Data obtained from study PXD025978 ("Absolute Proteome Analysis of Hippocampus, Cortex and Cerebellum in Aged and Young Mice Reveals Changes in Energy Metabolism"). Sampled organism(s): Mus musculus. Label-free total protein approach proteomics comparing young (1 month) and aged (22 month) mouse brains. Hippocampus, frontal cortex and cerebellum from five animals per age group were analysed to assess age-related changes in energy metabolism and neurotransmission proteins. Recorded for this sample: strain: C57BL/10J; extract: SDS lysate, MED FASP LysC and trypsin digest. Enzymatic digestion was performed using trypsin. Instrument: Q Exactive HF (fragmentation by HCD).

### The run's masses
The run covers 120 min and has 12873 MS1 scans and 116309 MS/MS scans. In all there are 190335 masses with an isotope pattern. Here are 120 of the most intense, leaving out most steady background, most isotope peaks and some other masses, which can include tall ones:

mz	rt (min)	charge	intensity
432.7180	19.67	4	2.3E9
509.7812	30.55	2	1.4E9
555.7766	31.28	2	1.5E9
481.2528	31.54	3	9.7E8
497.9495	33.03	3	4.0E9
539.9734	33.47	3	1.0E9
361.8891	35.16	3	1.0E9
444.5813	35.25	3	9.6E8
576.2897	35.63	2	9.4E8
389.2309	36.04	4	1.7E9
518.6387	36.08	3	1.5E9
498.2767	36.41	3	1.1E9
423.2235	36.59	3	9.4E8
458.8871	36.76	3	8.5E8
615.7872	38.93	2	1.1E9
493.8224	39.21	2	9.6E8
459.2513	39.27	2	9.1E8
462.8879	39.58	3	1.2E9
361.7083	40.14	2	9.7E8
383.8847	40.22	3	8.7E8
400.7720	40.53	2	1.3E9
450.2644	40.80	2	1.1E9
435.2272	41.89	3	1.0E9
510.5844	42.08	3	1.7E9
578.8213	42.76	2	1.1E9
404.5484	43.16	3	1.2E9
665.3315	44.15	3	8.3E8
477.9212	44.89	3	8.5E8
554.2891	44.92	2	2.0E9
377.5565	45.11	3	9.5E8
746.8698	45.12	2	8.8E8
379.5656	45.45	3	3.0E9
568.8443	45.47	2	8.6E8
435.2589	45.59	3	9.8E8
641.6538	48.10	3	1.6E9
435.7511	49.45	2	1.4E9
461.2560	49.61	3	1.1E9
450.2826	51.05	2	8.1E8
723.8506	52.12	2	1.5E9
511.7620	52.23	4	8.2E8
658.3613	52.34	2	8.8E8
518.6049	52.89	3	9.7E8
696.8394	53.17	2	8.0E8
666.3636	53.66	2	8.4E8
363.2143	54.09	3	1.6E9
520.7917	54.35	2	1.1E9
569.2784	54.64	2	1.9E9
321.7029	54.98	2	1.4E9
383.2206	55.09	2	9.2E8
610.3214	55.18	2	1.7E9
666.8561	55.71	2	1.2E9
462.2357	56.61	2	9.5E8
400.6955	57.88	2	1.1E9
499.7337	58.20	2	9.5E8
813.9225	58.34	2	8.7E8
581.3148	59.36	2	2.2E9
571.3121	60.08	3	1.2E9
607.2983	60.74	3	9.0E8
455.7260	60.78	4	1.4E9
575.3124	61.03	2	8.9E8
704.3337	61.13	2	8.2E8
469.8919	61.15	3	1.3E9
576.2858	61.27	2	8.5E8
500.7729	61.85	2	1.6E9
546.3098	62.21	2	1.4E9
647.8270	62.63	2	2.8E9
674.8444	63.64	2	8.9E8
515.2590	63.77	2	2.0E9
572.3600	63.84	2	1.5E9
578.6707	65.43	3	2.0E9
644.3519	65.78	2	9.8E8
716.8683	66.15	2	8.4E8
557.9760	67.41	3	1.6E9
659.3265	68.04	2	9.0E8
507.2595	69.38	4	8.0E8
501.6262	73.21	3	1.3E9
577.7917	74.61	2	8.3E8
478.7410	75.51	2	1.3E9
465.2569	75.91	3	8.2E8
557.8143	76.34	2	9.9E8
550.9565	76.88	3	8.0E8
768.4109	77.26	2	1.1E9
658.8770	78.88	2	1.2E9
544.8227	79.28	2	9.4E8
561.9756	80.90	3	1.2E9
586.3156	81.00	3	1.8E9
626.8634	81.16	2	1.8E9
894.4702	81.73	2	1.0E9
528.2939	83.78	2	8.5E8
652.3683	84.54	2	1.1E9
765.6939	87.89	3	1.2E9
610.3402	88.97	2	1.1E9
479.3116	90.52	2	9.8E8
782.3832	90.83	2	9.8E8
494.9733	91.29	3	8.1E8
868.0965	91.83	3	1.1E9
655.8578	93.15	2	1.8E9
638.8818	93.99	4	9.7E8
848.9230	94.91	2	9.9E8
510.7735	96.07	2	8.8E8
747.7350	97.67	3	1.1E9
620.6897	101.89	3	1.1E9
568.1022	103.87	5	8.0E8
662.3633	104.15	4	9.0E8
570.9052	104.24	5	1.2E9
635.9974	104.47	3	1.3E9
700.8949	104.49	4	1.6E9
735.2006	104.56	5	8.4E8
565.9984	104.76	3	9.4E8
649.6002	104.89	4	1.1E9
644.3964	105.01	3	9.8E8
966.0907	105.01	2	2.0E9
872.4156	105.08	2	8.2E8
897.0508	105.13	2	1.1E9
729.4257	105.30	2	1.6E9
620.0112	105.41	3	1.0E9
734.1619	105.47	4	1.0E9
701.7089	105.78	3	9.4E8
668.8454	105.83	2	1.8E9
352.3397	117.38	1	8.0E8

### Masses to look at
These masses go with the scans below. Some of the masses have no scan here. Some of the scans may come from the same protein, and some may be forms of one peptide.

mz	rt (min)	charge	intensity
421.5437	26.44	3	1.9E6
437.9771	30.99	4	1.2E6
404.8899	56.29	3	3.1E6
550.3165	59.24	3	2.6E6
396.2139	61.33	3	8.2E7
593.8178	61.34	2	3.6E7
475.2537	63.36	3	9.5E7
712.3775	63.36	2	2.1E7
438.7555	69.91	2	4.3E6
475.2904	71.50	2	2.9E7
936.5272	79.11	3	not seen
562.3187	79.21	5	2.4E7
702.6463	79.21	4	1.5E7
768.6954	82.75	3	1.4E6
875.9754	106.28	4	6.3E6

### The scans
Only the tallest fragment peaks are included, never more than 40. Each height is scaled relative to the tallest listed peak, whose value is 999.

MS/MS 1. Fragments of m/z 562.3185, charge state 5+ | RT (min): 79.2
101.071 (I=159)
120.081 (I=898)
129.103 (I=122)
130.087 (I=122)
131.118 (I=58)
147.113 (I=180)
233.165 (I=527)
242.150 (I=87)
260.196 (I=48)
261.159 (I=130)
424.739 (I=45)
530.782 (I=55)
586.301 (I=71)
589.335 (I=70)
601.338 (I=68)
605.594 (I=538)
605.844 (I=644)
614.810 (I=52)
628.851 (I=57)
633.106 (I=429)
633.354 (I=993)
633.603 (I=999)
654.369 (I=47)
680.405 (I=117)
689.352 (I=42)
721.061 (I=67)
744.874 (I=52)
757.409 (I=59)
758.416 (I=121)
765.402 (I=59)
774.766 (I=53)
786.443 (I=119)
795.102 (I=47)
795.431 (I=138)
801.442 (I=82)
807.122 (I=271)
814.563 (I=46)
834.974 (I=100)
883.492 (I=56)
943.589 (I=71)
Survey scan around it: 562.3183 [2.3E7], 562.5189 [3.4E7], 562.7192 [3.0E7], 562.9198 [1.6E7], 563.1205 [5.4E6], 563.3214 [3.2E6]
Best candidate: FLQPGSQRKPPPDGPYVEVVRTVLK
Probability correct: 90%
Protein: Glutathione S-transferase A4 (Gsta4, P24472)
Fragment annotation: 147.113 is y1; 260.196 is y2; 814.563 is y7; 943.589 is y8; 680.405 is y12 2+; 786.443 is y14 2+; 834.974 is y15 2+; 883.492 is y16 2+; 589.335 is y16 3+; 774.766 is y21 3+; 807.122 is y22 3+; 261.159 is b2; 129.103 is y1-H2O; 130.087 is y1-NH3; 744.874 is b14-NH3 2+; 233.165 is a2; 654.369 is PGSQRK internal; 101.071 is imm Q; 120.081 is imm F

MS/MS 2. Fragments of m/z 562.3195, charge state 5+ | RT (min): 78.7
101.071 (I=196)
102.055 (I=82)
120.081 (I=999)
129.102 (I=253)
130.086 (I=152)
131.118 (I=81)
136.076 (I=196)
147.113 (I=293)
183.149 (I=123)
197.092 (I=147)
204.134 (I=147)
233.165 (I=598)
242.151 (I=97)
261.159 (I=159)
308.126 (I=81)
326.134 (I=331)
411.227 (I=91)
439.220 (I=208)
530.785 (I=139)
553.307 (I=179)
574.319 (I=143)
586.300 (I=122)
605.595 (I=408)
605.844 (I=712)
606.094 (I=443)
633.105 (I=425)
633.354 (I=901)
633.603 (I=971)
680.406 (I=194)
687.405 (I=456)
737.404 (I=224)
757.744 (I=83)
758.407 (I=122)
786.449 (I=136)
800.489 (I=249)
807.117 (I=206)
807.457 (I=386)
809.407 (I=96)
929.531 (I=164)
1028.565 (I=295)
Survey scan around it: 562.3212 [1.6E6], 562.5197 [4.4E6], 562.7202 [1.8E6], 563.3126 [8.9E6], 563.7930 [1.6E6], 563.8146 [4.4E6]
Same precursor as scan 1. Shared peaks include scan 1's b2, y1, y12 2+, y14 2+ and y22 3+.
Best candidate: FLQPGSQRKPPPDGPYVEVVRTVLK
Probability correct: 60%
Protein: Glutathione S-transferase A4 (Gsta4, P24472), if the peptide is right
Fragment annotation: 147.113 is y1; 680.406 is y12 2+; 786.449 is y14 2+; 807.117 is y22 3+; 261.159 is b2; 129.102 is y1-H2O; 130.086 is y1-NH3; 233.165 is a2; 101.071 is imm Q; 102.055 is imm E; 120.081 is imm F; 136.076 is imm Y; 807.457 is y22 3+ M+1

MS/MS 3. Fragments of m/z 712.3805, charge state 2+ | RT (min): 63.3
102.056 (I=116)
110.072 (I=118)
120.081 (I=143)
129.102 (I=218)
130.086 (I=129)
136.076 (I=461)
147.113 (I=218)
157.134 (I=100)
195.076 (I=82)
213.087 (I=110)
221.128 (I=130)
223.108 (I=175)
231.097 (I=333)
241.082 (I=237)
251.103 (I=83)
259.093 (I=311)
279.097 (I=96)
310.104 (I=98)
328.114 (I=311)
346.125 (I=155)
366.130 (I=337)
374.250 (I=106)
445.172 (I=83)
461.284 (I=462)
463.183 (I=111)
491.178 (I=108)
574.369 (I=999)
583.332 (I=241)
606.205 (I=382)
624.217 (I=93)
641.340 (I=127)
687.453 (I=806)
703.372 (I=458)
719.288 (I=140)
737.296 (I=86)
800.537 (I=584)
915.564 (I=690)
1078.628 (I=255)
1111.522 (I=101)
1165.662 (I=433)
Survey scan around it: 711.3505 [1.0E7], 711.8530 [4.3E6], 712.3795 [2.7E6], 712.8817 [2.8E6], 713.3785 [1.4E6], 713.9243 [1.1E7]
Best candidate: EESYDLILSRAK
Probability correct: 90%
Protein: Glutathione S-transferase A4 (Gsta4, P24472)
Fragment annotation: 147.113 is y1; 374.250 is y3; 461.284 is y4; 574.369 is y5; 687.453 is y6; 800.537 is y7; 915.564 is y8; 1078.628 is y9; 1165.662 is y10; 583.332 is y10 2+; 259.093 is b2; 346.125 is b3; 624.217 is b5; 737.296 is b6; 129.102 is y1-H2O; 130.086 is y1-NH3; 241.082 is b2-H2O; 328.114 is b3-H2O; 491.178 is b4-H2O; 606.205 is b5-H2O; 719.288 is b6-H2O; 102.056 is a1; 231.097 is a2; 703.372 is parent-H2O 2+; 223.108 is SY-CO internal; 251.103 is SY internal; 279.097 is YD internal; 366.130 is SYD internal; 136.076 is imm Y

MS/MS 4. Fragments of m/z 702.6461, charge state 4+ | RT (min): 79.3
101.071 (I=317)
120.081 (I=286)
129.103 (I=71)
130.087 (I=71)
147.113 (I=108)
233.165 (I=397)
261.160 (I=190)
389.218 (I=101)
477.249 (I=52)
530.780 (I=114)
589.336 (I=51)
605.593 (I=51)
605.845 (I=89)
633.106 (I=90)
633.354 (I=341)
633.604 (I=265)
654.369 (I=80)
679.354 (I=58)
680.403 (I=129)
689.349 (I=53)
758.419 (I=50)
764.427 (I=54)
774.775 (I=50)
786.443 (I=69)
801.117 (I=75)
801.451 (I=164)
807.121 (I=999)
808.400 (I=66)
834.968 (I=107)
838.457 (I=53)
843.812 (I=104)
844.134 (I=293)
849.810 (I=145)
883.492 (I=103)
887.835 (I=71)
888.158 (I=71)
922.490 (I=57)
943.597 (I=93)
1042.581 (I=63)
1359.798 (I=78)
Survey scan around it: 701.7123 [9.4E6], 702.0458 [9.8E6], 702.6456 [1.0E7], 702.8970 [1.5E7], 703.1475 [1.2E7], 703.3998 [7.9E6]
Same neutral mass as scan 1, at another charge and at about the same time. The peaks in common include scan 1's y8, y12 2+, y14 2+, y15 2+, y16 2+, y16 3+, y21 3+ and y22 3+.
Best candidate: FLQPGSQRKPPPDGPYVEVVRTVLK
Probability correct: 90%
Protein: Glutathione S-transferase A4 (Gsta4, P24472)
Fragment annotation: 147.113 is y1; 943.597 is y8; 1359.798 is y12; 680.403 is y12 2+; 786.443 is y14 2+; 834.968 is y15 2+; 883.492 is y16 2+; 589.336 is y16 3+; 774.775 is y21 3+; 807.121 is y22 3+; 605.593 is y22 4+; 849.810 is y23 3+; 261.160 is b2; 389.218 is b3; 1042.581 is b9; 887.835 is b24 3+; 129.103 is y1-H2O; 130.087 is y1-NH3; 233.165 is a2; 654.369 is PGSQRK internal; 101.071 is imm Q; 120.081 is imm F; 605.845 is y22 4+ M+1

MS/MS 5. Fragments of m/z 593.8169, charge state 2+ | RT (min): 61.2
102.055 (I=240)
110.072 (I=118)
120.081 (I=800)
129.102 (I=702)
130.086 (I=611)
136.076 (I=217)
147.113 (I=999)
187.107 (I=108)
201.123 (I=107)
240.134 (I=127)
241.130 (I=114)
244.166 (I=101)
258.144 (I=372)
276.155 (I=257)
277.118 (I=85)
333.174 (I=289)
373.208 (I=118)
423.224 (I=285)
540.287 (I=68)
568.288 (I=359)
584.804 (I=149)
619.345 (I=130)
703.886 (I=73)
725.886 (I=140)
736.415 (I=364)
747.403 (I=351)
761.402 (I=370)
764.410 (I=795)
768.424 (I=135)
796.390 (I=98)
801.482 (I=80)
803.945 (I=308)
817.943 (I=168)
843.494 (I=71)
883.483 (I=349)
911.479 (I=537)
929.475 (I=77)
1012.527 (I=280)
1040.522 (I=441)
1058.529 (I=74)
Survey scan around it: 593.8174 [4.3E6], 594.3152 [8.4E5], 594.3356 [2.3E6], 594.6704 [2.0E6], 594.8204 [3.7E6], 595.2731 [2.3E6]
Best candidate: TRYFPVFEK
Probability correct: 99%
Protein: Glutathione S-transferase A4 (Gsta4, P24472)
Fragment annotation: 147.113 is y1; 276.155 is y2; 423.224 is y3; 619.345 is y5; 929.475 is y7; 568.288 is b4; 333.174 is b5 2+; 764.410 is b6; 911.479 is b7; 1040.522 is b8; 129.102 is y1-H2O; 130.086 is y1-NH3; 258.144 is y2-H2O; 241.130 is b2-NH3; 736.415 is a6; 883.483 is a7; 1012.527 is a8; 277.118 is FE internal; 102.055 is imm E; 120.081 is imm F; 136.076 is imm Y

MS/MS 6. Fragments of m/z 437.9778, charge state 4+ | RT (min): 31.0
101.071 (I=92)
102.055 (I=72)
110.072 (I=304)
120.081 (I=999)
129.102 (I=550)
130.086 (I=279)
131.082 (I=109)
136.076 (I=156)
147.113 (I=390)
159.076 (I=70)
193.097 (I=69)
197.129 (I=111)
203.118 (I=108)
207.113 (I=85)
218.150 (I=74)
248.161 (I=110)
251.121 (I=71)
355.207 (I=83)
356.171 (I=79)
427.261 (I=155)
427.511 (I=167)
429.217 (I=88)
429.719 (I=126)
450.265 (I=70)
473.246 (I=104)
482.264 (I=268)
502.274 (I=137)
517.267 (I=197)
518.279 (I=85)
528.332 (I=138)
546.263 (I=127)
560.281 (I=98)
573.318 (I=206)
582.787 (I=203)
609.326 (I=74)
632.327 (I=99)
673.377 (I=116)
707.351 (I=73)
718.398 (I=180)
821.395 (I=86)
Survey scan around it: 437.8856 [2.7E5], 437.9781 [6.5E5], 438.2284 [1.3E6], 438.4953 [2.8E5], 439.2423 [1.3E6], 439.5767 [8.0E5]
Best candidate: LTRSQSFNNQAFHAK
Probability correct: 90%
Protein: Serine/threonine-protein phosphatase 4 regulatory subunit 4 (Ppp4r4, Q8C0Y0)
Fragment annotation: 147.113 is y1; 218.150 is y2; 355.207 is y3; 502.274 is y4; 573.318 is y5; 129.102 is y1-H2O; 130.086 is y1-NH3; 197.129 is b2-H2O; 356.171 is AFH internal; 473.246 is TRSQ internal; 101.071 is imm Q; 110.072 is imm H; 120.081 is imm F

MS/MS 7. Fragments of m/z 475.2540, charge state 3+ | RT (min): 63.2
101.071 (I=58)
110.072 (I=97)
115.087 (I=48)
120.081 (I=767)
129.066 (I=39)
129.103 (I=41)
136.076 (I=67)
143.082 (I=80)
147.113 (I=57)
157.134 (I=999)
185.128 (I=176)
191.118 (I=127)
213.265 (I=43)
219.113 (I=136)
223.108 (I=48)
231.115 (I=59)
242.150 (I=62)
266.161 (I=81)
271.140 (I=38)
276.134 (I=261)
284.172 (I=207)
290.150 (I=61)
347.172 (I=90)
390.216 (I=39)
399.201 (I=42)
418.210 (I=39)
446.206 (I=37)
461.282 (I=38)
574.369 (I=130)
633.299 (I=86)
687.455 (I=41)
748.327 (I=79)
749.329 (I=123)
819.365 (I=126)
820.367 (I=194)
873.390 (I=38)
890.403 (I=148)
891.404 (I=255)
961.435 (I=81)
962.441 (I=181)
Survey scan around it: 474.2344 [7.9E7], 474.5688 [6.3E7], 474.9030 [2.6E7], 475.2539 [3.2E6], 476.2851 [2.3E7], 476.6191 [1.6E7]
Same neutral mass as scan 3, in a different charge state and at about the same time. Recurring here: scan 3's y1, y4, y5 and y6.
Best candidate: EESYDLILSRAK
Probability correct: 90%
Protein: Glutathione S-transferase A4 (Gsta4, P24472)
Fragment annotation: 147.113 is y1; 461.282 is y4; 574.369 is y5; 687.455 is y6; 129.103 is y1-H2O; 136.076 is imm Y
Further peaks fit a co-eluting peptide: AIGAFAAADSFDHK (3+, m/z 474.23): 185.128 is b2; 242.150 is b3; 284.172 is y2; 399.201 is y3; 633.299 is y5; 748.327 is y6; 819.365 is y7; 890.403 is y8; 961.435 is y9

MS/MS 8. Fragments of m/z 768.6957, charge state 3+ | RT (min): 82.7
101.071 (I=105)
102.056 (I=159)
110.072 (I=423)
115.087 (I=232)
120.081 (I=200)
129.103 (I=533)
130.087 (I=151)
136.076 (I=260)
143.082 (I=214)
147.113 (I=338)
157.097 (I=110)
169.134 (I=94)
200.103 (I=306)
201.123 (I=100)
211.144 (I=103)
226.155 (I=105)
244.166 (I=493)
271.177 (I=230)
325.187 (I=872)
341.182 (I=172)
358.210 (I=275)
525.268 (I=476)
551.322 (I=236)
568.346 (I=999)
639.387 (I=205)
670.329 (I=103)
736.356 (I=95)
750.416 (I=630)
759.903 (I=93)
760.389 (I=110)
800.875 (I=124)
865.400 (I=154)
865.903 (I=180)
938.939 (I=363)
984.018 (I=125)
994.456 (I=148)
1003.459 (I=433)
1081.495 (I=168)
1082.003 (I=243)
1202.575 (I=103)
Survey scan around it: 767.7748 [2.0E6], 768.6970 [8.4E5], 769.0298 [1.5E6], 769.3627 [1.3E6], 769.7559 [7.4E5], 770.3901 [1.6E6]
Best candidate: AAGVEFEEEFLETREQYEK
Probability correct: 90%
Protein: Glutathione S-transferase A4 (Gsta4, P24472)
Fragment annotation: 147.113 is y1; 736.356 is y11 2+; 800.875 is y12 2+; 865.400 is y13 2+; 938.939 is y14 2+; 1003.459 is y15 2+; 1081.495 is y17 2+; 143.082 is b2; 200.103 is b3; 129.103 is y1-H2O; 130.087 is y1-NH3; 994.456 is y15-H2O 2+; 115.087 is a2; 101.071 is imm Q; 102.056 is imm E; 120.081 is imm F; 136.076 is imm Y; 865.903 is y13 2+ M+1; 1082.003 is y17 2+ M+1

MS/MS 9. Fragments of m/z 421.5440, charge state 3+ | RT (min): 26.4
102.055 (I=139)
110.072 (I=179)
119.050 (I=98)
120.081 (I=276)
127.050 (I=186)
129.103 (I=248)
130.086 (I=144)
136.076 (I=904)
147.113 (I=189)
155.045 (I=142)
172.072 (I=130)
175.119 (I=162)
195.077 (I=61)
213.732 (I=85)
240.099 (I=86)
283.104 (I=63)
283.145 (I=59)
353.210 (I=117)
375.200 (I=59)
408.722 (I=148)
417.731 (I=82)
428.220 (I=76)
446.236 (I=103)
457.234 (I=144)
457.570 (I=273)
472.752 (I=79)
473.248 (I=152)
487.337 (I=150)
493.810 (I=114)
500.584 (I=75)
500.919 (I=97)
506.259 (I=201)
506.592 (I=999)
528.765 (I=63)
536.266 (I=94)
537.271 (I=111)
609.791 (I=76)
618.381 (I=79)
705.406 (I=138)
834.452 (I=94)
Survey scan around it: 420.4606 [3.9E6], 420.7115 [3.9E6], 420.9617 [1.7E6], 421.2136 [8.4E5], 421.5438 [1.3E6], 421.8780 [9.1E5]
Best candidate: GNEQESMARLK
Probability correct: 99%
Protein: Signal recognition particle subunit SRP54 (Srp54, P14576)
Fragment annotation: 147.113 is y1; 487.337 is y4; 618.381 is y5; 705.406 is y6; 353.210 is y6 2+; 834.452 is y7; 417.731 is y7 2+; 172.072 is b2; 129.103 is y1-H2O; 130.086 is y1-NH3; 408.722 is y7-H2O 2+; 472.752 is y8-H2O 2+; 473.248 is y8-NH3 2+; 537.271 is y9-H2O 2+; 155.045 is b2-NH3; 283.104 is b3-H2O; 102.055 is imm E

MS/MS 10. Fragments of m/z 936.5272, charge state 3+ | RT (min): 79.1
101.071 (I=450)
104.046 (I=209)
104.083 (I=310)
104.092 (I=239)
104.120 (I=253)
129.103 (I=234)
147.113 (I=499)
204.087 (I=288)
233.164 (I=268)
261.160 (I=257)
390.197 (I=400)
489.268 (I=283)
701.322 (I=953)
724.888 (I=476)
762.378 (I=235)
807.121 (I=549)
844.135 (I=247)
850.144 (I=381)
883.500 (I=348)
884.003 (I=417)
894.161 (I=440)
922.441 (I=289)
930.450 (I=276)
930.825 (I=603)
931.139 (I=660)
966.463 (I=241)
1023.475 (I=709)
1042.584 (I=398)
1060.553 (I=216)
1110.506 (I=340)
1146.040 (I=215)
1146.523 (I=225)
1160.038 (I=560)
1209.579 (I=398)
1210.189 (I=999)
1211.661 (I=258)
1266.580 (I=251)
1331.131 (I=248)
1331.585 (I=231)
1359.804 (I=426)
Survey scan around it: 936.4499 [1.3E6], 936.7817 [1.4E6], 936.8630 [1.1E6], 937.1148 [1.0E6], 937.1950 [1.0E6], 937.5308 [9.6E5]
Same neutral mass as scan 1, at another charge and at about the same time. Recurring here: scan 1's b2, y1, y16 2+ and y22 3+.
Best candidate: FLQPGSQRKPPPDGPYVEVVRTVLK
Probability correct: 60%
Protein: Glutathione S-transferase A4 (Gsta4, P24472), if the peptide is right
Fragment annotation: 147.113 is y1; 1359.804 is y12; 883.500 is y16 2+; 1210.189 is y22 2+; 807.121 is y22 3+; 261.160 is b2; 1042.584 is b9; 724.888 is b13 2+; 129.103 is y1-H2O; 233.164 is a2; 101.071 is imm Q; 884.003 is y16 2+ M+1

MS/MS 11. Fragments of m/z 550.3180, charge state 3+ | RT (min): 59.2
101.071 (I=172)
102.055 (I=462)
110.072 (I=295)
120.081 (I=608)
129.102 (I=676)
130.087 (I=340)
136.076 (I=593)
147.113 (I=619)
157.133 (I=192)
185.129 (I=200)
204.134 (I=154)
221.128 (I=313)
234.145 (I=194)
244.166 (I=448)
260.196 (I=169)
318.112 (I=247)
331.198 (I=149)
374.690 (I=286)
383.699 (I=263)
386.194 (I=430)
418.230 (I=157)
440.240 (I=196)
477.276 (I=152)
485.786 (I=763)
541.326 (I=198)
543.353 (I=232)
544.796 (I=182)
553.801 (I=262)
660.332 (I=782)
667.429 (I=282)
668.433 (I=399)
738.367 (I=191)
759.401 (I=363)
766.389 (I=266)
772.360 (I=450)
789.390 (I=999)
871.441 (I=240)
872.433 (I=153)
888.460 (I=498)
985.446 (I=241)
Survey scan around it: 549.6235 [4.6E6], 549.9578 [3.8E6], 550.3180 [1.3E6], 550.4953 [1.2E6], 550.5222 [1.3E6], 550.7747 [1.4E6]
Best candidate: ETLRHEILNPLVSK
Probability correct: 90%
Protein: Serine/threonine-protein phosphatase 4 regulatory subunit 4 (Ppp4r4, Q8C0Y0)
Fragment annotation: 147.113 is y1; 234.145 is y2; 543.353 is y5; 766.389 is b6; 383.699 is b6 2+; 440.240 is b7 2+; 553.801 is b9 2+; 129.102 is y1-H2O; 130.087 is y1-NH3; 374.690 is b6-H2O 2+; 544.796 is b9-H2O 2+; 102.055 is a1; 110.072 is imm H

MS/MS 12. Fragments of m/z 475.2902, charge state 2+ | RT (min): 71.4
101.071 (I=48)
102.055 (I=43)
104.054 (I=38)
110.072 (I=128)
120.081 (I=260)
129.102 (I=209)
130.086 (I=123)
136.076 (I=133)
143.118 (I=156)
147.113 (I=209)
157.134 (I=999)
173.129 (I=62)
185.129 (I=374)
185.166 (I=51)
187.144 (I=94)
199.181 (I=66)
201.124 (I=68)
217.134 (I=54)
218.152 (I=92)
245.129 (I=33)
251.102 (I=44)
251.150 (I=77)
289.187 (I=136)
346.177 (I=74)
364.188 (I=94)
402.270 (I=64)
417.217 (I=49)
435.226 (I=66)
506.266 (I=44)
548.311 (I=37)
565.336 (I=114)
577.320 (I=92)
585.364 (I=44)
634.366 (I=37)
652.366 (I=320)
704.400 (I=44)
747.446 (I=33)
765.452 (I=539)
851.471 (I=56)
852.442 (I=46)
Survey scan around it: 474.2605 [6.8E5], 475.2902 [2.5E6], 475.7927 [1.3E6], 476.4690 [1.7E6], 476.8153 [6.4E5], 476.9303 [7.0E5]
Best candidate: AILSYLAAK
Probability correct: 99%
Protein: Glutathione S-transferase A4 (Gsta4, P24472)
Fragment annotation: 147.113 is y1; 218.152 is y2; 289.187 is y3; 402.270 is y4; 565.336 is y5; 652.366 is y6; 765.452 is y7; 185.129 is b2; 548.311 is b5; 129.102 is y1-H2O; 130.086 is y1-NH3; 201.124 is y2-NH3; 747.446 is y7-H2O; 157.134 is a2; 251.102 is SY internal; 346.177 is LSY-H2O internal; 364.188 is LSY internal; 435.226 is SYLA internal; 136.076 is imm Y

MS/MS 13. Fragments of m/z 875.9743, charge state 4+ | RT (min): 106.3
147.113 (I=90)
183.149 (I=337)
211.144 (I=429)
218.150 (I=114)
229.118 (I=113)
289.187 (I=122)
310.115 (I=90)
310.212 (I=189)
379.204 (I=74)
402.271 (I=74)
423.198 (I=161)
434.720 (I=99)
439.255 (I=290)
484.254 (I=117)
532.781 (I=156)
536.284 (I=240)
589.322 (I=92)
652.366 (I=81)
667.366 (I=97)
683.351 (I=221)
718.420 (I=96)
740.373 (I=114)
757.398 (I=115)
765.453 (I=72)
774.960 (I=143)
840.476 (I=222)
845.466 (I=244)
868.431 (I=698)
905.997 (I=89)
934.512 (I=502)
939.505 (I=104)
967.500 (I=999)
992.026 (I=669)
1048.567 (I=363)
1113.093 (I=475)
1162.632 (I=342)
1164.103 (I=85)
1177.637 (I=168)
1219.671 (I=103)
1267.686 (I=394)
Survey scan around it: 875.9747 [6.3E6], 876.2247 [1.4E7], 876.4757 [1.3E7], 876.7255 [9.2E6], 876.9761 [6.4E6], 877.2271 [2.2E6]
Against scan 12, the neutral mass is about 2551.30 Da heavier. Shared peaks include that scan's y1, y2, y3, y4, y6 and y7.
Best candidate: DGHLLFGQVPLVEIDGMMLTQTRAILSYLAAK
Probability correct: 99%
Protein: Glutathione S-transferase A4 (Gsta4, P24472)
Fragment annotation: 147.113 is y1; 218.150 is y2; 289.187 is y3; 402.271 is y4; 652.366 is y6; 765.453 is y7; 718.420 is y13 2+; 774.960 is y14 2+; 840.476 is y15 2+; 905.997 is y16 2+; 934.512 is y17 2+; 992.026 is y18 2+; 1048.567 is y19 2+; 1113.093 is y20 2+; 1162.632 is y21 2+; 1267.686 is y23 2+; 845.466 is y23 3+; 310.115 is b3; 423.198 is b4; 536.284 is b5; 683.351 is b6; 740.373 is b7; 868.431 is b8; 434.720 is b8 2+; 967.500 is b9; 484.254 is b9 2+; 532.781 is b10 2+; 1177.637 is b11; 589.322 is b11 2+; 939.505 is a9; 183.149 is PL-CO internal; 211.144 is PL internal; 229.118 is VE internal; 310.212 is VPL internal; 439.255 is PLVE internal; 667.366 is PLVEID internal

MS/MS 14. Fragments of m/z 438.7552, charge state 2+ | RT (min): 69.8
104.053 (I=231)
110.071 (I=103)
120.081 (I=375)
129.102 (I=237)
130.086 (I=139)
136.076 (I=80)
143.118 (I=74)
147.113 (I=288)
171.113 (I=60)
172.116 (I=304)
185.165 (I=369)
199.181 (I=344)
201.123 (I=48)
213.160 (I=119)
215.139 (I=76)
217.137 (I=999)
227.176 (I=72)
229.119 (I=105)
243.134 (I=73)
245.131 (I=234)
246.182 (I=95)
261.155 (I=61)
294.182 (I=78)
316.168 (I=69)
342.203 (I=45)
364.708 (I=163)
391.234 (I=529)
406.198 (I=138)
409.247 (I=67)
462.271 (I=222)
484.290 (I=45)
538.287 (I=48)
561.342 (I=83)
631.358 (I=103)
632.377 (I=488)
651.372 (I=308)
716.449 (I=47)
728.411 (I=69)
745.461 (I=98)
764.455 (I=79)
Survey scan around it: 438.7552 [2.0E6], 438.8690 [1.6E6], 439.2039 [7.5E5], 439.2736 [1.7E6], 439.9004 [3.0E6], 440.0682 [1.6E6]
Best candidate: MIAVAPFK
Probability correct: 99%
Protein: Glutathione S-transferase A4 (Gsta4, P24472)
Fragment annotation: 147.113 is y1; 294.182 is y2; 391.234 is y3; 462.271 is y4; 561.342 is y5; 632.377 is y6; 745.461 is y7; 245.131 is b2; 316.168 is b3; 129.102 is y1-H2O; 130.086 is y1-NH3; 217.137 is a2; 143.118 is AV-CO internal; 171.113 is AV internal; 104.053 is imm M; 120.081 is imm F

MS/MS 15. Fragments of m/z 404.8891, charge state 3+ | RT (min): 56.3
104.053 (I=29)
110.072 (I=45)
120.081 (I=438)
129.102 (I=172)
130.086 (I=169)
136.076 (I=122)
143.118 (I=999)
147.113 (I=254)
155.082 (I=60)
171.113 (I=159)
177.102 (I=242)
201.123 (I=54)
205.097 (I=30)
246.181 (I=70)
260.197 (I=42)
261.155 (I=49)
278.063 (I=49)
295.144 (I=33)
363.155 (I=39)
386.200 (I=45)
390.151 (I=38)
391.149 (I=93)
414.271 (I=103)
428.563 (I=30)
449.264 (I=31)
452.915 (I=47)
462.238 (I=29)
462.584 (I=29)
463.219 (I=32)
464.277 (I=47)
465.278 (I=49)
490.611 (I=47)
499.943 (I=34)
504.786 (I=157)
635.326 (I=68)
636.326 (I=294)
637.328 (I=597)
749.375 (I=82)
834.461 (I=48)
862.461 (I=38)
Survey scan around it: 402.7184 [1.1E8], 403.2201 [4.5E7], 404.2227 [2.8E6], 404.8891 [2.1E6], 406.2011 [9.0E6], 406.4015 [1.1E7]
Best candidate: GFFRQYPGIK
Probability correct: 99%
Protein: Voltage-dependent calcium channel subunit alpha-2/delta-3 (Cacna2d3, Q9Z1L5)
Fragment annotation: 147.113 is y1; 260.197 is y2; 414.271 is y4; 504.786 is y8 2+; 205.097 is b2; 636.326 is b5; 129.102 is y1-H2O; 130.086 is y1-NH3; 177.102 is a2; 120.081 is imm F; 136.076 is imm Y

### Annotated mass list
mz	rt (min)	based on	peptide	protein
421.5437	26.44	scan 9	GNEQESMARLK	Srp54
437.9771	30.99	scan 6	LTRSQSFNNQAFHAK	Ppp4r4
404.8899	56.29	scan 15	GFFRQYPGIK	Cacna2d3
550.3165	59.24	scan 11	ETLRHEILNPLVSK	Ppp4r4
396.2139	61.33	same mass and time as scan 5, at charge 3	TRYFPVFEK	Gsta4
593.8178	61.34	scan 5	TRYFPVFEK	Gsta4
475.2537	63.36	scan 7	EESYDLILSRAK	Gsta4
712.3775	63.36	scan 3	EESYDLILSRAK	Gsta4
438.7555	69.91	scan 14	MIAVAPFK	Gsta4
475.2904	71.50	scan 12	AILSYLAAK	Gsta4
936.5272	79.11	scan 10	FLQPGSQRKPPPDGPYVEVVRTVLK (uncertain)	Gsta4, if the peptide is right
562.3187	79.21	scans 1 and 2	FLQPGSQRKPPPDGPYVEVVRTVLK	Gsta4
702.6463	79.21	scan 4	FLQPGSQRKPPPDGPYVEVVRTVLK	Gsta4
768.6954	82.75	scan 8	AAGVEFEEEFLETREQYEK	Gsta4
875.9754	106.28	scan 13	DGHLLFGQVPLVEIDGMMLTQTRAILSYLAAK	Gsta4

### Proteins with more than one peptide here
- Scans 1, 3, 4, 5, 7, 8, 12, 13 and 14: 7 peptides of Glutathione S-transferase A4 (Gsta4, P24472). These scans cover residues 25-43, 47-78, 105-112, 118-138 and 197-221 of its 222 residues. Scans 2 and 10 may belong here too.
- Scans 6 and 11: 2 peptides of Serine/threonine-protein phosphatase 4 regulatory subunit 4 (Ppp4r4, Q8C0Y0). These scans cover residues 169-182 and 772-786 of its 875 residues.